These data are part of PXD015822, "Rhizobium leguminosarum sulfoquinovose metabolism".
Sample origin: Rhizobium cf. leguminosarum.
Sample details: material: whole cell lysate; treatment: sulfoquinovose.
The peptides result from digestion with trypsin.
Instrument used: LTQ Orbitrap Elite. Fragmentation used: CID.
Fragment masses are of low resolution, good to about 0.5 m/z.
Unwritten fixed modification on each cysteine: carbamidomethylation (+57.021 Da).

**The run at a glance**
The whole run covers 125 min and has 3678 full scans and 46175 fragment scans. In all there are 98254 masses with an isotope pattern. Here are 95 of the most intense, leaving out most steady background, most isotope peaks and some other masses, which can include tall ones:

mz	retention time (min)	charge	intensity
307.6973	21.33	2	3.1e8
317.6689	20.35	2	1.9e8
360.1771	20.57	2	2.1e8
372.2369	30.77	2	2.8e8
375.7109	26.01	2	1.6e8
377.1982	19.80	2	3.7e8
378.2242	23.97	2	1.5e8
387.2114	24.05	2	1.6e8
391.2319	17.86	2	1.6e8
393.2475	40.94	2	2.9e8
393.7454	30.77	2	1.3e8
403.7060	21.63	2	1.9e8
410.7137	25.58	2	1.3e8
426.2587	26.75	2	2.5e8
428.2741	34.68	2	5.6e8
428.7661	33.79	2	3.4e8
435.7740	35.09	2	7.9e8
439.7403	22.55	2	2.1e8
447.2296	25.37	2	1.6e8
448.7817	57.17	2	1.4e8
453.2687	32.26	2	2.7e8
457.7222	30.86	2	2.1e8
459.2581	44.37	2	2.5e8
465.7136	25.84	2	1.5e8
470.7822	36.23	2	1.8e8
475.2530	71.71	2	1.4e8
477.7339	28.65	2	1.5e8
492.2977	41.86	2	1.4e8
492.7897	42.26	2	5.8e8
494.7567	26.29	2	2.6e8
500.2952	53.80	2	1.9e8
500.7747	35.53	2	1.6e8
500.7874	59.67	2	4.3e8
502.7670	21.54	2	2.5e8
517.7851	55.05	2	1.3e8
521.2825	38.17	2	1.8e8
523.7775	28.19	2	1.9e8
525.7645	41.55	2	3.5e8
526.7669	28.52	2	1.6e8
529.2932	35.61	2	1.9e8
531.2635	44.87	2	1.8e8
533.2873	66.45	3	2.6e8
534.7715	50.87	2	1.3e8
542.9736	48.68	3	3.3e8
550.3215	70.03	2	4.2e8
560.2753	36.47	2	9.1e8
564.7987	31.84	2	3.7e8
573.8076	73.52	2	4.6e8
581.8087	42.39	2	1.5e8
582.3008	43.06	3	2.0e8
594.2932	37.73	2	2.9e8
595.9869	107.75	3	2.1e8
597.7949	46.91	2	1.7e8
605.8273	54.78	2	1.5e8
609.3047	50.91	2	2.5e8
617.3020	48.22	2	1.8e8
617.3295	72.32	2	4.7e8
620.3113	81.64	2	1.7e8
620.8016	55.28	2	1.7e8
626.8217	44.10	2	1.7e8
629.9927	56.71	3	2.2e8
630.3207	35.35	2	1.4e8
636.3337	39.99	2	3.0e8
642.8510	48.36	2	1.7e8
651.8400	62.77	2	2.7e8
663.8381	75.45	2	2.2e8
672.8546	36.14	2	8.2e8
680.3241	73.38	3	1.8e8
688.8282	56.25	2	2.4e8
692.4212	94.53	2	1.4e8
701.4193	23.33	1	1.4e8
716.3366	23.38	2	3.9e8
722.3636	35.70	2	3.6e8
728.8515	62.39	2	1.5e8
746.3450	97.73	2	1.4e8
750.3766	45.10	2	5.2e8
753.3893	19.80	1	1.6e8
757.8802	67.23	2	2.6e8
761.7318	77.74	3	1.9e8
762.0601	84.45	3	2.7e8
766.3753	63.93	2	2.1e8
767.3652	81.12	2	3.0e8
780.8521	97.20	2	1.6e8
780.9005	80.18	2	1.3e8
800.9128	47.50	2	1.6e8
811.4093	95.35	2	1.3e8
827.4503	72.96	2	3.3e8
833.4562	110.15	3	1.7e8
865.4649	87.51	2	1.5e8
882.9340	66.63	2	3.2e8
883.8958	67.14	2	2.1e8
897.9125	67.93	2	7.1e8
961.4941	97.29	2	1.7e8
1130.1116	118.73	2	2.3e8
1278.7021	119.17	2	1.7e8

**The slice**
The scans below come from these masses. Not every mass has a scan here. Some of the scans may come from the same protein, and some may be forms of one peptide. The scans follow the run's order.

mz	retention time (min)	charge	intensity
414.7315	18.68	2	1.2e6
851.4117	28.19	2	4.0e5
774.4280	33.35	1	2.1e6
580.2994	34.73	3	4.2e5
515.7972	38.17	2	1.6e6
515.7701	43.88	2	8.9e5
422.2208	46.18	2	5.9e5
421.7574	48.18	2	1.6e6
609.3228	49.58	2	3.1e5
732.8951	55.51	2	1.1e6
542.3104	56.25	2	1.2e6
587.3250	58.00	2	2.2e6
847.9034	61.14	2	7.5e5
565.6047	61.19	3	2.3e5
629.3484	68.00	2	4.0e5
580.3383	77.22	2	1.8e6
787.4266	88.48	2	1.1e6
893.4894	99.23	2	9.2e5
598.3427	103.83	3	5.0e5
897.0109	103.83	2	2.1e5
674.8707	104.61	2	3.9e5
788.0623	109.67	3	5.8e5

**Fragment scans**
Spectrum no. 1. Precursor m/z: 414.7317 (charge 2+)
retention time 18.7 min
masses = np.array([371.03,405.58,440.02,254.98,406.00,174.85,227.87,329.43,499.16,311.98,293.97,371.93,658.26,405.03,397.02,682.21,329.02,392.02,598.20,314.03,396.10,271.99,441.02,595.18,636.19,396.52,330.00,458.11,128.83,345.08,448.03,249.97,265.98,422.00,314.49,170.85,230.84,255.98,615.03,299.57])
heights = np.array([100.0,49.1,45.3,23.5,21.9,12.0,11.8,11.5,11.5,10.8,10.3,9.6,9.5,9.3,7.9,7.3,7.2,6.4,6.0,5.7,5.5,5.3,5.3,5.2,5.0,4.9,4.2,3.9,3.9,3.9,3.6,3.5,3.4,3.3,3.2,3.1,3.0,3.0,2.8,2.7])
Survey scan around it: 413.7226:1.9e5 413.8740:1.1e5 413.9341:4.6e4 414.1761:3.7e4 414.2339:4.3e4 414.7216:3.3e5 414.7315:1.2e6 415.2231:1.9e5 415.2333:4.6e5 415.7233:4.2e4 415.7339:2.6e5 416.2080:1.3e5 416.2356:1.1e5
Top hit: ETVQPVR, uncertain, 45%; or something unlisted, uncertain, 55%
Fragment matches:
  174.85 y1
  371.03 y3
  499.16 y4
  598.20 y5
  299.57 y5^2
  230.84 b2
  458.11 b4
  682.21 y6-NH3
  311.98 b3-H2O
  440.02 b4-H2O
  636.19 b6-H2O
  405.58 prec-H2O^2
  371.93 y3 iso1

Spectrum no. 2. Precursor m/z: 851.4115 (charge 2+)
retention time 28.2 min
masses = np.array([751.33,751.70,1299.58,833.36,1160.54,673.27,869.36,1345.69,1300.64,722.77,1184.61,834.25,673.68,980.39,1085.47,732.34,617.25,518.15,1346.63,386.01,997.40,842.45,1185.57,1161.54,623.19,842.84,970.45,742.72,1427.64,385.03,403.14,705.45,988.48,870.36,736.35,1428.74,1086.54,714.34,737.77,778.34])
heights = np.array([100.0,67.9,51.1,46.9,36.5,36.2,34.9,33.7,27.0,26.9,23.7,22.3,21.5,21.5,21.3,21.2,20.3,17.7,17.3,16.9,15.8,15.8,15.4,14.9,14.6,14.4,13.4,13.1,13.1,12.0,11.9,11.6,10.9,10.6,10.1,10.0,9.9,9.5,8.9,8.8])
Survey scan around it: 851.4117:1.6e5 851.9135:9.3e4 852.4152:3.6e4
Top hit: SIGVGQYQHDVDQQK, secure, 99%
Protein: Small ribosomal subunit protein bS1 (A4U53_36050, A0A179B9I3, Rhizobium leguminosarum)
Fragment matches:
  403.14 y3
  518.15 y4
  617.25 y5
  732.34 y6
  869.36 y7
  997.40 y8
  1160.54 y9
  1345.69 y11
  673.27 y11^2
  722.77 y12^2
  751.33 y13^2
  833.36 b8
  970.45 b9
  1085.47 b10
  1184.61 b11
  1299.58 b12
  1427.64 b13
  778.34 b14^2
  980.39 y8-NH3
  705.45 b7 or b13-H2O^2
  714.34 y6-H2O or b13^2
  842.45 prec-H2O^2
  834.25 b8 iso1
  870.36 y7 iso1
  1086.54 b10 iso1
  1161.54 y9 iso1
  1185.57 b11 iso1
  1300.64 b12 iso1
  1346.63 y11 iso1
  1428.74 b13 iso1

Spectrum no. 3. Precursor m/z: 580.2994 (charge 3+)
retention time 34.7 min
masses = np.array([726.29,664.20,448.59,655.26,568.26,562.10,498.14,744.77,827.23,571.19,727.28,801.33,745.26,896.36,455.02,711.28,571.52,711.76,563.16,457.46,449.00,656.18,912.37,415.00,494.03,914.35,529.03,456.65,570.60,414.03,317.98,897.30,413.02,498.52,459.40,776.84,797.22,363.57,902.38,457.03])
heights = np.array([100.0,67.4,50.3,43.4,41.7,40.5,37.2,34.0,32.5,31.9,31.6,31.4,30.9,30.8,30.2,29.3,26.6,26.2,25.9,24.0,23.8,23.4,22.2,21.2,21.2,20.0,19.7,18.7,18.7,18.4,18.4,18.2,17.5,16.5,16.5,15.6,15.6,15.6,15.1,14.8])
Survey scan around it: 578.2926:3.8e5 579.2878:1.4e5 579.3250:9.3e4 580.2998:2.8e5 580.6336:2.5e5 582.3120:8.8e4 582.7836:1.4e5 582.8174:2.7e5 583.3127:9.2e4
Top hit: HLENIGYSVASIHGNK, secure, 99%
Protein: DEAD/DEAH box helicase family protein (DLJ82_1771, A0A2Z4YGL1, Rhizobium leguminosarum)
Fragment matches:
  317.98 y3
  455.02 y4
  568.26 y5
  655.26 y6
  726.29 y7
  363.57 y7^2
  413.02 y8^2
  912.37 y9
  456.65 y9^2
  744.77 y14^2
  801.33 y15^2
  494.03 b4
  664.20 b6
  827.23 b7
  414.03 b7^2
  914.35 b8
  457.46 b8^2
  711.28 b13^2
  498.14 b9-H2O^2
  656.18 y6 iso1
  727.28 y7 iso1

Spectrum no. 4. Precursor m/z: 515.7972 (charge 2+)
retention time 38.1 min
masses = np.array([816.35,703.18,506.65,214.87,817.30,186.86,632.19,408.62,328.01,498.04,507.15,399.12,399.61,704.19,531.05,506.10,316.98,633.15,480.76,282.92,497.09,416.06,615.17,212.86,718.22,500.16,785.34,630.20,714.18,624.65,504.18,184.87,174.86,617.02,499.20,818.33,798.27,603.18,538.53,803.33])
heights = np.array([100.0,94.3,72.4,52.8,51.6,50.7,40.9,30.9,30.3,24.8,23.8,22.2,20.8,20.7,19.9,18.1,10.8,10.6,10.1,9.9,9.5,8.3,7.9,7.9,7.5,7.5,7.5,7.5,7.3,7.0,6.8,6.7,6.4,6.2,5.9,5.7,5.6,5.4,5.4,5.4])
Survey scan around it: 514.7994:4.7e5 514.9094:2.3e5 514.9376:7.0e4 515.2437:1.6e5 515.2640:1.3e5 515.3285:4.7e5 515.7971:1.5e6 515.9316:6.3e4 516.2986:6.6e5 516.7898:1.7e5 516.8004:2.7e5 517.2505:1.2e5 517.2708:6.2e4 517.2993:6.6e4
Top hit: TLIATDVAAR, secure, 99%
Protein: DEAD/DEAH box helicase family protein (DLJ82_1771, A0A2Z4YGL1, Rhizobium leguminosarum)
Fragment matches:
  174.86 y1
  316.98 y3
  416.06 y4
  531.05 y5
  632.19 y6
  703.18 y7
  816.35 y8
  408.62 y8^2
  214.87 b2
  328.01 b3
  399.12 b4
  500.16 b5
  714.18 b7
  785.34 b8
  798.27 y8-H2O
  399.61 y8-H2O^2
  186.86 a2
  506.65 prec-H2O^2
  633.15 y6 iso1
  704.19 y7 iso1
  817.30 y8 iso1

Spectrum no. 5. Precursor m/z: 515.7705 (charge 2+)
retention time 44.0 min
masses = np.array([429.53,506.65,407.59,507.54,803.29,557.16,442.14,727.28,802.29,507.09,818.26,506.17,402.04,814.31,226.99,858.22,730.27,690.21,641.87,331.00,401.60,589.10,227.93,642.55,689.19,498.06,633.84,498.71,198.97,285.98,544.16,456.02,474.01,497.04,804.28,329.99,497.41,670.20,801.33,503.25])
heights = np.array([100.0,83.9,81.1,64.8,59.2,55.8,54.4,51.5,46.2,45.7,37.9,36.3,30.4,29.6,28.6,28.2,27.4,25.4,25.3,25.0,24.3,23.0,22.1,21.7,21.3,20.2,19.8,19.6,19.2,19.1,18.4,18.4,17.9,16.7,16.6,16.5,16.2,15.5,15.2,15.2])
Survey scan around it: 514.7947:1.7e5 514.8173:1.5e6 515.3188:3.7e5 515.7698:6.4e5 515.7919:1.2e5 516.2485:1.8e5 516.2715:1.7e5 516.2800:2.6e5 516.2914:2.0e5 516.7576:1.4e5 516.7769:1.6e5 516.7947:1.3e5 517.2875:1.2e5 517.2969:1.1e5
Top hit: ATMGLDPGIR, secure, 99%
Protein: Small ribosomal subunit protein bS1 (A4U53_36050, A0A179B9I3, Rhizobium leguminosarum)
Fragment matches:
  442.14 y4
  557.16 y5
  670.20 y6
  727.28 y7
  858.22 y8
  429.53 y8^2
  474.01 b5
  589.10 b6
  285.98 b3-H2O
  456.02 b5-H2O
  506.65 prec-H2O^2

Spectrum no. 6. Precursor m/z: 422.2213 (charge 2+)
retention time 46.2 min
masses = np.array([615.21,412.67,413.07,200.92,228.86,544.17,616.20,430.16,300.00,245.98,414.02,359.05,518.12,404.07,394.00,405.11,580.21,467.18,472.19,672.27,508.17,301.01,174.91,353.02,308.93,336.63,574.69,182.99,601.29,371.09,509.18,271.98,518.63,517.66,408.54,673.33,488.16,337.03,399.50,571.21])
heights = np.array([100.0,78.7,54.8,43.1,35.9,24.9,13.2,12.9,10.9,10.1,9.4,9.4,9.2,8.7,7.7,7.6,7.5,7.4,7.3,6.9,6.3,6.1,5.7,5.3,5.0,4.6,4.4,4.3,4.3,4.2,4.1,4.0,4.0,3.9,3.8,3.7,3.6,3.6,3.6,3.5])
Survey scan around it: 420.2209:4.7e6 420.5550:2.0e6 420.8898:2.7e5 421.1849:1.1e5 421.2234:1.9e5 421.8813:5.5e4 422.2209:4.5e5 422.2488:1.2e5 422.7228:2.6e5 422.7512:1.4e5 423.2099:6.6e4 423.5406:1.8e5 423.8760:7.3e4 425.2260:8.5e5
Top hit: DLANPWK, favoured, 75%; or something unlisted, outside chance, 25%
Protein: Propionyl-CoA carboxylase beta chain (A4U53_19030, A0A179BUM4, Rhizobium leguminosarum), if the peptide is right
Fragment matches:
  430.16 y3
  544.17 y4
  615.21 y5
  228.86 b2
  300.00 b3
  200.92 a2
  271.98 a3
  413.07 prec-H2O^2
  616.20 y5 iso1

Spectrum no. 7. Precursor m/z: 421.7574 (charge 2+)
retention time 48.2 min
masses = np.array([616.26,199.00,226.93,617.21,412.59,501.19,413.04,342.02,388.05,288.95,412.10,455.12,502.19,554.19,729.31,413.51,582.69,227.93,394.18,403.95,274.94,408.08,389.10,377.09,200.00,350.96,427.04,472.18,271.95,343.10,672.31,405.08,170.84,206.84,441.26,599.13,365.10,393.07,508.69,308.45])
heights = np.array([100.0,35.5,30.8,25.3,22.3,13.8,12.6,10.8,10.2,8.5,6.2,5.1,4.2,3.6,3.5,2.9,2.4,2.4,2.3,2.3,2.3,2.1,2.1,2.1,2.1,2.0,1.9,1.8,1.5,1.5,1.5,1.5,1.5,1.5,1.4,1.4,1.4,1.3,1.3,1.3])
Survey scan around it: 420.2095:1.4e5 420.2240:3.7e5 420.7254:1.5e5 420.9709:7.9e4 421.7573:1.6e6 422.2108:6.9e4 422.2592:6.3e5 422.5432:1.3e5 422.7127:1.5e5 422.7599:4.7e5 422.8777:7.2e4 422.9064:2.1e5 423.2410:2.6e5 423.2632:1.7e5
Top hit: LLDLVNR, secure, 99%
Protein: DEAD/DEAH box helicase family protein (DLJ82_1771, A0A2Z4YGL1, Rhizobium leguminosarum)
Fragment matches:
  288.95 y2
  388.05 y3
  501.19 y4
  616.26 y5
  729.31 y6
  226.93 b2
  342.02 b3
  455.12 b4
  554.19 b5
  199.00 a2
  412.59 prec-H2O^2
  389.10 y3 iso1
  502.19 y4 iso1
  617.21 y5 iso1

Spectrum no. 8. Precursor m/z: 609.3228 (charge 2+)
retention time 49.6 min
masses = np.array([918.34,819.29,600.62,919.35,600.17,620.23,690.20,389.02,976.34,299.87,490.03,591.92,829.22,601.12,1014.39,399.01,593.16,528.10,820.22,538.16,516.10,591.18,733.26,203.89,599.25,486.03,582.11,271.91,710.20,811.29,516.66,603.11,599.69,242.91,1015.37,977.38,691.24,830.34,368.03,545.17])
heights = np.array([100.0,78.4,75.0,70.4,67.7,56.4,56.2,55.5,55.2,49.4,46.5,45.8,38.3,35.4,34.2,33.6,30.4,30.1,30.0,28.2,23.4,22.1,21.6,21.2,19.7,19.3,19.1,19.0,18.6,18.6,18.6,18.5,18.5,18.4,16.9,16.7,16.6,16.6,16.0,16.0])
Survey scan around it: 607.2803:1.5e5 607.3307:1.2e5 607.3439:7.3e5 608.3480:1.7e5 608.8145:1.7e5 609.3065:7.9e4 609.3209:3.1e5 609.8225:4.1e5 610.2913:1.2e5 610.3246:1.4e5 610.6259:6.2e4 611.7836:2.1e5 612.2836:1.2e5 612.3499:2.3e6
Top hit: DAIVESITGQGK, secure, 99%
Protein: Small ribosomal subunit protein bS1 (A4U53_36050, A0A179B9I3, Rhizobium leguminosarum)
Fragment matches:
  203.89 y2
  389.02 y4
  490.03 y5
  603.11 y6
  690.20 y7
  819.29 y8
  918.34 y9
  516.10 y10^2
  299.87 b3
  399.01 b4
  528.10 b5
  829.22 b8
  1014.39 b10
  710.20 b7-H2O
  811.29 b8-H2O
  271.91 a3
  600.62 prec-H2O^2
  691.24 y7 iso1
  820.22 y8 iso1
  830.34 b8 iso1
  919.35 y9 iso1
  1015.37 b10 iso1

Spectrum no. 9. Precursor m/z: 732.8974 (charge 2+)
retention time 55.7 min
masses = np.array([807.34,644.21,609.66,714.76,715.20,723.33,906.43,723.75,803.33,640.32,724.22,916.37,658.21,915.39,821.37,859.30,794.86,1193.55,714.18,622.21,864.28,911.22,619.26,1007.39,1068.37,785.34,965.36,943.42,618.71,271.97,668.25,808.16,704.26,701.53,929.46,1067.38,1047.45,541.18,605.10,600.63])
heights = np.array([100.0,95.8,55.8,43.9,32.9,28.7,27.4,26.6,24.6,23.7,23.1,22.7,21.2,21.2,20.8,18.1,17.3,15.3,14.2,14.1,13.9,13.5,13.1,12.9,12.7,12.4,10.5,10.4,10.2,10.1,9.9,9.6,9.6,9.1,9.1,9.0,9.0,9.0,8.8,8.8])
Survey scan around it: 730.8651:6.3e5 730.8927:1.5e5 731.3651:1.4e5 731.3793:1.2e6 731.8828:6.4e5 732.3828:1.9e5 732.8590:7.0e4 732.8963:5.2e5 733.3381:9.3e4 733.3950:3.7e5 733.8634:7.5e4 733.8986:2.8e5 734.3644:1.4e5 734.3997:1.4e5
Top hit: VVATSTVYPFQPR, probable, 90%
Protein: Small ribosomal subunit protein bS1 (A4U53_36050, A0A179B9I3, Rhizobium leguminosarum)
Fragment matches:
  271.97 y2
  644.21 y5
  807.34 y6
  906.43 y7
  1007.39 y8
  658.21 b7
  821.37 b8
  1193.55 b11
  541.18 b6-H2O
  640.32 b7-H2O
  803.33 b8-H2O
  1047.45 b10-H2O
  723.75 prec-H2O^2
  808.16 y6 iso1

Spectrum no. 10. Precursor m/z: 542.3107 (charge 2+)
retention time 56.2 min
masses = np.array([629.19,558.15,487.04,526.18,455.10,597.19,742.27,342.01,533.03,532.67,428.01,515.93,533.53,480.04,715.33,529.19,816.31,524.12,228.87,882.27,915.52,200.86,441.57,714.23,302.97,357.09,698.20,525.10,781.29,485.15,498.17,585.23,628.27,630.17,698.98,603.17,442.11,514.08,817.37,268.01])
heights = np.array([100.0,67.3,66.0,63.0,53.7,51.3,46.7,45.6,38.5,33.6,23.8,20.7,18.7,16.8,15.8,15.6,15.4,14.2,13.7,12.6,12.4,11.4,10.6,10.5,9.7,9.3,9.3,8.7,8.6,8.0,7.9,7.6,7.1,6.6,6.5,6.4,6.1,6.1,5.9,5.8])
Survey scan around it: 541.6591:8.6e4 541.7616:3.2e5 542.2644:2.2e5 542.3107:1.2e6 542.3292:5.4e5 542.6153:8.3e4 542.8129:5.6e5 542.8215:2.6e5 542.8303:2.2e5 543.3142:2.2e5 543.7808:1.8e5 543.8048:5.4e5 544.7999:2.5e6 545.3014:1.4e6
Top hit: DLLLAAPAGSR, secure, 99%
Protein: Small ribosomal subunit protein bS1 (A4U53_36050, A0A179B9I3, Rhizobium leguminosarum)
Fragment matches:
  487.04 y5
  558.15 y6
  629.19 y7
  742.27 y8
  428.01 y9^2
  485.15 y10^2
  228.87 b2
  342.01 b3
  455.10 b4
  526.18 b5
  597.19 b6
  200.86 a2
  498.17 a5
  533.03 prec-H2O^2
  630.17 y7 iso1

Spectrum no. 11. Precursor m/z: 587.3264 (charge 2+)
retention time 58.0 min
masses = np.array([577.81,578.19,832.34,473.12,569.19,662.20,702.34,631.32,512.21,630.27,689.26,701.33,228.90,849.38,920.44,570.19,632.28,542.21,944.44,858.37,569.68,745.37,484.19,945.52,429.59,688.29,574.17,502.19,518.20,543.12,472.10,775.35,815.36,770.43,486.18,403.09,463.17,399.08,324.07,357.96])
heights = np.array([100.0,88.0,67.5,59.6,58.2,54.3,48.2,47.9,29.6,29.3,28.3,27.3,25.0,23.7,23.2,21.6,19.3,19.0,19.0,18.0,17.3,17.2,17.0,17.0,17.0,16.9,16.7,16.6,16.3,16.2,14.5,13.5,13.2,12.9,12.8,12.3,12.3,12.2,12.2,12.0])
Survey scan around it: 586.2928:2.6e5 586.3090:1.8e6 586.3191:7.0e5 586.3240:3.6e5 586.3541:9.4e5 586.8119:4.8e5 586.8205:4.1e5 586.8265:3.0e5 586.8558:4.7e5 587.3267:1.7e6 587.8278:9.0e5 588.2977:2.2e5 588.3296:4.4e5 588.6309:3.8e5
Top hit: DLIGLAQTGTGK, probable, 90%
Protein: DEAD/DEAH box helicase family protein (DLJ82_1771, A0A2Z4YGL1, Rhizobium leguminosarum)
Fragment matches:
  463.17 y5
  662.20 y7
  775.35 y8
  832.34 y9
  473.12 y10^2
  228.90 b2
  399.08 b4
  512.21 b5
  574.17 y6-NH3
  815.36 y9-NH3
  324.07 b3-H2O
  484.19 a5
  578.19 prec-H2O^2

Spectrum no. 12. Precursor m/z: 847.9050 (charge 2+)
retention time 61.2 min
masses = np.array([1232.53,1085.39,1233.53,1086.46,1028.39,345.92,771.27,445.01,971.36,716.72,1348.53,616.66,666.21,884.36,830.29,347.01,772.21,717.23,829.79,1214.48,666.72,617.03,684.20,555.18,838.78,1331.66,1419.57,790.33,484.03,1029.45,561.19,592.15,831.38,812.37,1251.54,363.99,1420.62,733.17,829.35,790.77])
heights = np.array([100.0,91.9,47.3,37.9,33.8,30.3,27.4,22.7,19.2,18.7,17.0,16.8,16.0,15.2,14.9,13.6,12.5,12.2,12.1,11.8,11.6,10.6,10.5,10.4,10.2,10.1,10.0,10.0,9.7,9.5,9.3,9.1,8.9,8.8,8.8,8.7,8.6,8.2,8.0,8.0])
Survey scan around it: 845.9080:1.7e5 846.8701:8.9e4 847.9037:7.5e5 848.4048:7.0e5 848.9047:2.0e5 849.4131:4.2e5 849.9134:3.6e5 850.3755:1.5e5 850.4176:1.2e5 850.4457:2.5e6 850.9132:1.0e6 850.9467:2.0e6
Top hit: DFTVFGGSLSEAHAEK, secure, 99%
Protein: Propionyl-CoA carboxylase beta chain (A4U53_19030, A0A179BUM4, Rhizobium leguminosarum)
Fragment matches:
  484.03 y4
  555.18 y5
  684.20 y6
  771.27 y7
  884.36 y8
  971.36 y9
  1028.39 y10
  1085.39 y11
  1232.53 y12
  616.66 y12^2
  1331.66 y13
  666.72 y13^2
  716.72 y14^2
  790.33 y15^2
  363.99 b3
  1348.53 b13
  1419.57 b14
  1214.48 y12-H2O
  345.92 b3-H2O
  445.01 b4-H2O
  592.15 b5-H2O
  838.78 prec-H2O^2
  772.21 y7 iso1
  1029.45 y10 iso1
  1086.46 y11 iso1
  1233.53 y12 iso1
  1420.62 b14 iso1

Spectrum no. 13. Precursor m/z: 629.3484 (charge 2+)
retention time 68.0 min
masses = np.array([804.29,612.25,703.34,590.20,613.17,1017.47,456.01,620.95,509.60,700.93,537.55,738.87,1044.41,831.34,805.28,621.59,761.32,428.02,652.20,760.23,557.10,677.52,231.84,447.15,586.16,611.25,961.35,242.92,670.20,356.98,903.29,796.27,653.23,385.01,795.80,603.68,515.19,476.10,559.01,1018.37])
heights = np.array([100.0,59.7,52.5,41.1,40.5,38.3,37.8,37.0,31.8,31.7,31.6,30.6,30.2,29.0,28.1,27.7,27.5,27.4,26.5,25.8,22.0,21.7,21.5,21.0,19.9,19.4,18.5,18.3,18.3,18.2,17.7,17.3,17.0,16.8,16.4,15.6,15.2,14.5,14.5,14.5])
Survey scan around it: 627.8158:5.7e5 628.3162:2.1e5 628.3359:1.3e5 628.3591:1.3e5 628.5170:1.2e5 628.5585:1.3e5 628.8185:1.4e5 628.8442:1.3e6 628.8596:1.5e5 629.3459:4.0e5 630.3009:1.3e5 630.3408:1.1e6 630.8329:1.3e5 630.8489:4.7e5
Top hit: unknown

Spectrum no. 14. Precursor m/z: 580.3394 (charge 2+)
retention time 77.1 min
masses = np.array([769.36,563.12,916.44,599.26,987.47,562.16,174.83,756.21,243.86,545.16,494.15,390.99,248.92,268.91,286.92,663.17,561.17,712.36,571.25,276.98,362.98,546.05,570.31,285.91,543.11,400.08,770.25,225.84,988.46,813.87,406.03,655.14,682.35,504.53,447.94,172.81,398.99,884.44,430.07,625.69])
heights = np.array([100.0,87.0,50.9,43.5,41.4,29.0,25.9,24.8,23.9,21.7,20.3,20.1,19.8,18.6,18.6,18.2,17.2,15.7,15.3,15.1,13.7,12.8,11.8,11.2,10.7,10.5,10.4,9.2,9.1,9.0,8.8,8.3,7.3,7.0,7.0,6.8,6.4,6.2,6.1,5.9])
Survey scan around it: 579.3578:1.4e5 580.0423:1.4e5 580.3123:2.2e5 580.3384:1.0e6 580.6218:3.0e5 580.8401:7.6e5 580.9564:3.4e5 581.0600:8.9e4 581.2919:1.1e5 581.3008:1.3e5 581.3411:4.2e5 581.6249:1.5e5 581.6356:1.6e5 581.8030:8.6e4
Top hit: TAAFGLPLIEK, secure, 99%
Protein: DEAD/DEAH box helicase family protein (DLJ82_1771, A0A2Z4YGL1, Rhizobium leguminosarum)
Fragment matches:
  599.26 y5
  712.36 y6
  769.36 y7
  916.44 y8
  987.47 y9
  494.15 y9^2
  172.81 b2
  390.99 b4
  447.94 b5
  561.17 b6
  884.44 b9
  430.07 b5-H2O
  543.11 b6-H2O
  571.25 prec-H2O^2
  770.25 y7 iso1
  988.46 y9 iso1

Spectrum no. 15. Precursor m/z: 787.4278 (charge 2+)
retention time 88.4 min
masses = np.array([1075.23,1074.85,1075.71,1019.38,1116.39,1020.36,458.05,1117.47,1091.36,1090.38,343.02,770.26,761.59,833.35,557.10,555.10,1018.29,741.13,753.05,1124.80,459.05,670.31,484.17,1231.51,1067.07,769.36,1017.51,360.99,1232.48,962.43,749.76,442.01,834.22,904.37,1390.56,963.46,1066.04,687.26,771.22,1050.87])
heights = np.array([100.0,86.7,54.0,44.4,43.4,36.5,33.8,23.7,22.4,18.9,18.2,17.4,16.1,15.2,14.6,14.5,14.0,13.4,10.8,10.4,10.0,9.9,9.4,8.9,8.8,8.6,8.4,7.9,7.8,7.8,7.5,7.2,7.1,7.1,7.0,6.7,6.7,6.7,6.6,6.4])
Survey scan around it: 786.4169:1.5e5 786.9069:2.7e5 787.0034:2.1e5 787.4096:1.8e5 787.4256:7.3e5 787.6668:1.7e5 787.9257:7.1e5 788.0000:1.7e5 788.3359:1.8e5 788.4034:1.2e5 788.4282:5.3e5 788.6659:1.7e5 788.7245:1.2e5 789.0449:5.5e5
Top hit: AIADLAGEYLVDPVK, secure, 99%
Protein: DEAD/DEAH box helicase family protein (DLJ82_1771, A0A2Z4YGL1, Rhizobium leguminosarum)
Fragment matches:
  343.02 y3
  458.05 y4
  557.10 y5
  670.31 y6
  833.35 y7
  962.43 y8
  1019.38 y9
  1090.38 y10
  484.17 b5
  555.10 b6
  741.13 b8
  904.37 b9
  1017.51 b10
  1116.39 b11
  1231.51 b12
  459.05 y4 iso1
  834.22 y7 iso1
  1020.36 y9 iso1
  1117.47 b11 iso1
  1232.48 b12 iso1

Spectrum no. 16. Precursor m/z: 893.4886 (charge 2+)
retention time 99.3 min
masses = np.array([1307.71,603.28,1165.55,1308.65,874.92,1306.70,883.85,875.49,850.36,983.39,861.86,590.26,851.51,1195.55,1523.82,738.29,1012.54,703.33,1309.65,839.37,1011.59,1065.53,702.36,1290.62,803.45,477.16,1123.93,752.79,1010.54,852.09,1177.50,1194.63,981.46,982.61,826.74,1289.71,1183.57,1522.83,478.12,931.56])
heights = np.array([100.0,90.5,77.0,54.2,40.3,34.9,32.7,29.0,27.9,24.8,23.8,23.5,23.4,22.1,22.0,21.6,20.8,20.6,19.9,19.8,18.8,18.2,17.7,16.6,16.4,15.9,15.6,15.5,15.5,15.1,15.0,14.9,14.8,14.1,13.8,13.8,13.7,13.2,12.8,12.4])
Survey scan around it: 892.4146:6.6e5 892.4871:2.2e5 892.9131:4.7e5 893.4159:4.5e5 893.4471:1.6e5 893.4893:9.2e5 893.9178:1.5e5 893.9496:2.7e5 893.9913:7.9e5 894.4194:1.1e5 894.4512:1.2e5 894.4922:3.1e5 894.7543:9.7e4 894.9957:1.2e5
Top hit: AAIELLDEGATVPFIAR, probable, 90%
Protein: Small ribosomal subunit protein bS1 (A4U53_36050, A0A179B9I3, Rhizobium leguminosarum)
Fragment matches:
  603.28 y5
  702.36 y6
  803.45 y7
  931.56 y9
  983.39 b10
  1183.57 b12
  1165.55 b12-H2O
  1522.83 b15-H2O

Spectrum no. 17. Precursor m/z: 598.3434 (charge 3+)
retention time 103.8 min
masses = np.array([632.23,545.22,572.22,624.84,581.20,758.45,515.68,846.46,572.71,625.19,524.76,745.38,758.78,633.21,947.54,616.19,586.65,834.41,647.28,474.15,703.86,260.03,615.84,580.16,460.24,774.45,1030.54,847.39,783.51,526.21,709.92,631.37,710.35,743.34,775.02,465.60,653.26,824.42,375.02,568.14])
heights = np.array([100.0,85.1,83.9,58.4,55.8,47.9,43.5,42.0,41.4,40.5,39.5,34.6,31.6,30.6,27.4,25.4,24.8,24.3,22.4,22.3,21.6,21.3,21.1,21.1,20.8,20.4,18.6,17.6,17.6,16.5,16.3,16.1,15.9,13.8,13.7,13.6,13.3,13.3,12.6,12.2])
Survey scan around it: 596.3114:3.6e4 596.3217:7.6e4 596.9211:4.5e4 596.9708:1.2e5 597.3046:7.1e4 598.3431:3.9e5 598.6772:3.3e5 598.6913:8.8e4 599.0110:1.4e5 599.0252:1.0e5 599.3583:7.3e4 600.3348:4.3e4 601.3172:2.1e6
Top hit: NIGHLADLLTLSGIDLK, secure, 99%
Protein: Molybdenum cofactor biosynthesis protein (A4A59_03895, A0A154I9Q6, Rhizobium leguminosarum)
Fragment matches:
  260.03 y2
  375.02 y3
  545.22 y5
  632.23 y6
  745.38 y7
  846.46 y8
  783.51 y15^2
  834.41 b8
  947.54 b9
  474.15 b9^2
  524.76 b10^2
  581.20 b11^2
  624.84 b12^2
  653.26 b13^2
  709.92 b14^2
  824.42 b16^2
  774.45 y15-H2O^2
  1030.54 b10-H2O
  615.84 b12-H2O^2
  758.45 b15-H2O^2
  633.21 y6 iso1
  847.39 y8 iso1

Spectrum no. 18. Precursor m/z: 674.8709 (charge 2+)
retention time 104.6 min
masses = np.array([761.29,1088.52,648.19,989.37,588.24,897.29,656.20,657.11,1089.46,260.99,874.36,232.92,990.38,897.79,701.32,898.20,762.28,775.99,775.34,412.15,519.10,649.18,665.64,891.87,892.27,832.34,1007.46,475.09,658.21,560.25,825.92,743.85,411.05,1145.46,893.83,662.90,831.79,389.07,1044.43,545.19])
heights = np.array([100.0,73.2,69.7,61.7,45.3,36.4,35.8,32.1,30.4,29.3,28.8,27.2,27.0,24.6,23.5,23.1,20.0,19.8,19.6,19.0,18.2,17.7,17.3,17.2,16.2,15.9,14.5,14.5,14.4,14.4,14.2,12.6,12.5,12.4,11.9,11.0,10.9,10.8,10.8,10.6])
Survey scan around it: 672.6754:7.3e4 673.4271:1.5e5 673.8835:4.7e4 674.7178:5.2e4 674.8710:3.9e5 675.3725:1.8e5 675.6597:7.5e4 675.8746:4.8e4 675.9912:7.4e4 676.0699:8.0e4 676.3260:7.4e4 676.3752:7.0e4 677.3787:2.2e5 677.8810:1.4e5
Top hit: LFVDILEDVTGK, secure, 99%
Protein: AraC-like DNA-binding protein (GGE66_001719, A0A7W9ZQ18, Rhizobium leguminosarum)
Fragment matches:
  519.10 y5
  648.19 y6
  761.29 y7
  874.36 y8
  989.37 y9
  1088.52 y10
  545.19 y10^2
  260.99 b2
  475.09 b4
  588.24 b5
  701.32 b6
  1044.43 b9
  1145.46 b10
  232.92 a2
  560.25 a5
  665.64 prec-H2O^2
  649.18 y6 iso1
  762.28 y7 iso1
  990.38 y9 iso1
  1089.46 y10 iso1

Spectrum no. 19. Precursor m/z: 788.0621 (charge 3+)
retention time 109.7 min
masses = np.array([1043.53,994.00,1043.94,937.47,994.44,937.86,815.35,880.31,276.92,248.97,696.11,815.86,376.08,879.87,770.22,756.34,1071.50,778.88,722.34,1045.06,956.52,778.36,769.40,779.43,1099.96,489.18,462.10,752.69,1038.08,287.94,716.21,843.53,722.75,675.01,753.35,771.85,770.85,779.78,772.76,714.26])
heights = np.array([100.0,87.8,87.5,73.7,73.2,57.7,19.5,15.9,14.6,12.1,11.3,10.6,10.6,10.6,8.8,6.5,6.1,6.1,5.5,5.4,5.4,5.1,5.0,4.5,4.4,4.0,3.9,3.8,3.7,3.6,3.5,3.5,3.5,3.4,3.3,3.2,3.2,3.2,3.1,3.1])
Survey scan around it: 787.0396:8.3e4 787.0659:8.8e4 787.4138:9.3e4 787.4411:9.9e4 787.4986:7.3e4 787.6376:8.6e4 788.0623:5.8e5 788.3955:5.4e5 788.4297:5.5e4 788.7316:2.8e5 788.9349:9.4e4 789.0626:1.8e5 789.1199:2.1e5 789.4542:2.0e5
Top hit: YLVLDEADQMLDLGFVHDLR, secure, 99%
Protein: DEAD/DEAH box helicase family protein (DLJ82_1771, A0A2Z4YGL1, Rhizobium leguminosarum)
Fragment matches:
  287.94 y2
  843.53 y7
  956.52 y8
  1071.50 y9
  722.34 y12^2
  815.35 y14^2
  880.31 y15^2
  937.47 y16^2
  994.00 y17^2
  1043.53 y18^2
  696.11 y18^3
  1099.96 y19^2
  276.92 b2
  376.08 b3
  489.18 b4
  1038.08 b18^2
  769.40 y6-NH3
  770.85 y13-H2O^2
  248.97 a2

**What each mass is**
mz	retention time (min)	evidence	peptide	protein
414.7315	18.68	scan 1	ETVQPVR (only a guess)	-
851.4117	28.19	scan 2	SIGVGQYQHDVDQQK	Small ribosomal subunit protein bS1 (A0A179B9I3)
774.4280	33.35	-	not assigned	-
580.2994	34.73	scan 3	HLENIGYSVASIHGNK	DEAD/DEAH box helicase family protein (A0A2Z4YGL1)
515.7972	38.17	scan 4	TLIATDVAAR	DEAD/DEAH box helicase family protein (A0A2Z4YGL1)
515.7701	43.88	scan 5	ATMGLDPGIR	Small ribosomal subunit protein bS1 (A0A179B9I3)
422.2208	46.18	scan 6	DLANPWK (uncertain)	Propionyl-CoA carboxylase beta chain (A0A179BUM4), if the peptide is right
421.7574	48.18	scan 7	LLDLVNR	DEAD/DEAH box helicase family protein (A0A2Z4YGL1)
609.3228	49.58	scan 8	DAIVESITGQGK	Small ribosomal subunit protein bS1 (A0A179B9I3)
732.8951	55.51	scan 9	VVATSTVYPFQPR	Small ribosomal subunit protein bS1 (A0A179B9I3)
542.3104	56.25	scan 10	DLLLAAPAGSR	Small ribosomal subunit protein bS1 (A0A179B9I3)
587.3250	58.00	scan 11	DLIGLAQTGTGK	DEAD/DEAH box helicase family protein (A0A2Z4YGL1)
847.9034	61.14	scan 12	DFTVFGGSLSEAHAEK	Propionyl-CoA carboxylase beta chain (A0A179BUM4)
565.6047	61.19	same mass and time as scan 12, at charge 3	DFTVFGGSLSEAHAEK	Propionyl-CoA carboxylase beta chain (A0A179BUM4)
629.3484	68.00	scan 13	not assigned	-
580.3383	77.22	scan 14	TAAFGLPLIEK	DEAD/DEAH box helicase family protein (A0A2Z4YGL1)
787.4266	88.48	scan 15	AIADLAGEYLVDPVK	DEAD/DEAH box helicase family protein (A0A2Z4YGL1)
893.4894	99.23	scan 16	AAIELLDEGATVPFIAR	Small ribosomal subunit protein bS1 (A0A179B9I3)
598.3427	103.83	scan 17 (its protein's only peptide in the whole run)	NIGHLADLLTLSGIDLK	Molybdenum cofactor biosynthesis protein (A0A154I9Q6) (rests on one peptide)
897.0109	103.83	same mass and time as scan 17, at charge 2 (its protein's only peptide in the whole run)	NIGHLADLLTLSGIDLK	Molybdenum cofactor biosynthesis protein (A0A154I9Q6) (rests on one peptide)
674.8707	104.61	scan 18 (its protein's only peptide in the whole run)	LFVDILEDVTGK	AraC-like DNA-binding protein (A0A7W9ZQ18) (rests on one peptide)
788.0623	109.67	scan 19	YLVLDEADQMLDLGFVHDLR	DEAD/DEAH box helicase family protein (A0A2Z4YGL1)

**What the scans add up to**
- Scans 2, 5, 8, 9, 10 and 16: 6 peptides of Small ribosomal subunit protein bS1 (A4U53_36050, A0A179B9I3, Rhizobium leguminosarum). These scans cover residues 25-41, 73-84, 314-334, 348-360 and 463-477 of its 769 residues.
- Scans 3, 4, 7, 11, 14, 15 and 19: 7 peptides of DEAD/DEAH box helicase family protein (DLJ82_1771, A0A2Z4YGL1, Rhizobium leguminosarum). These scans cover residues 87-109, 182-188, 198-217, 239-253, 311-326 and 345-354 of its 607 residues.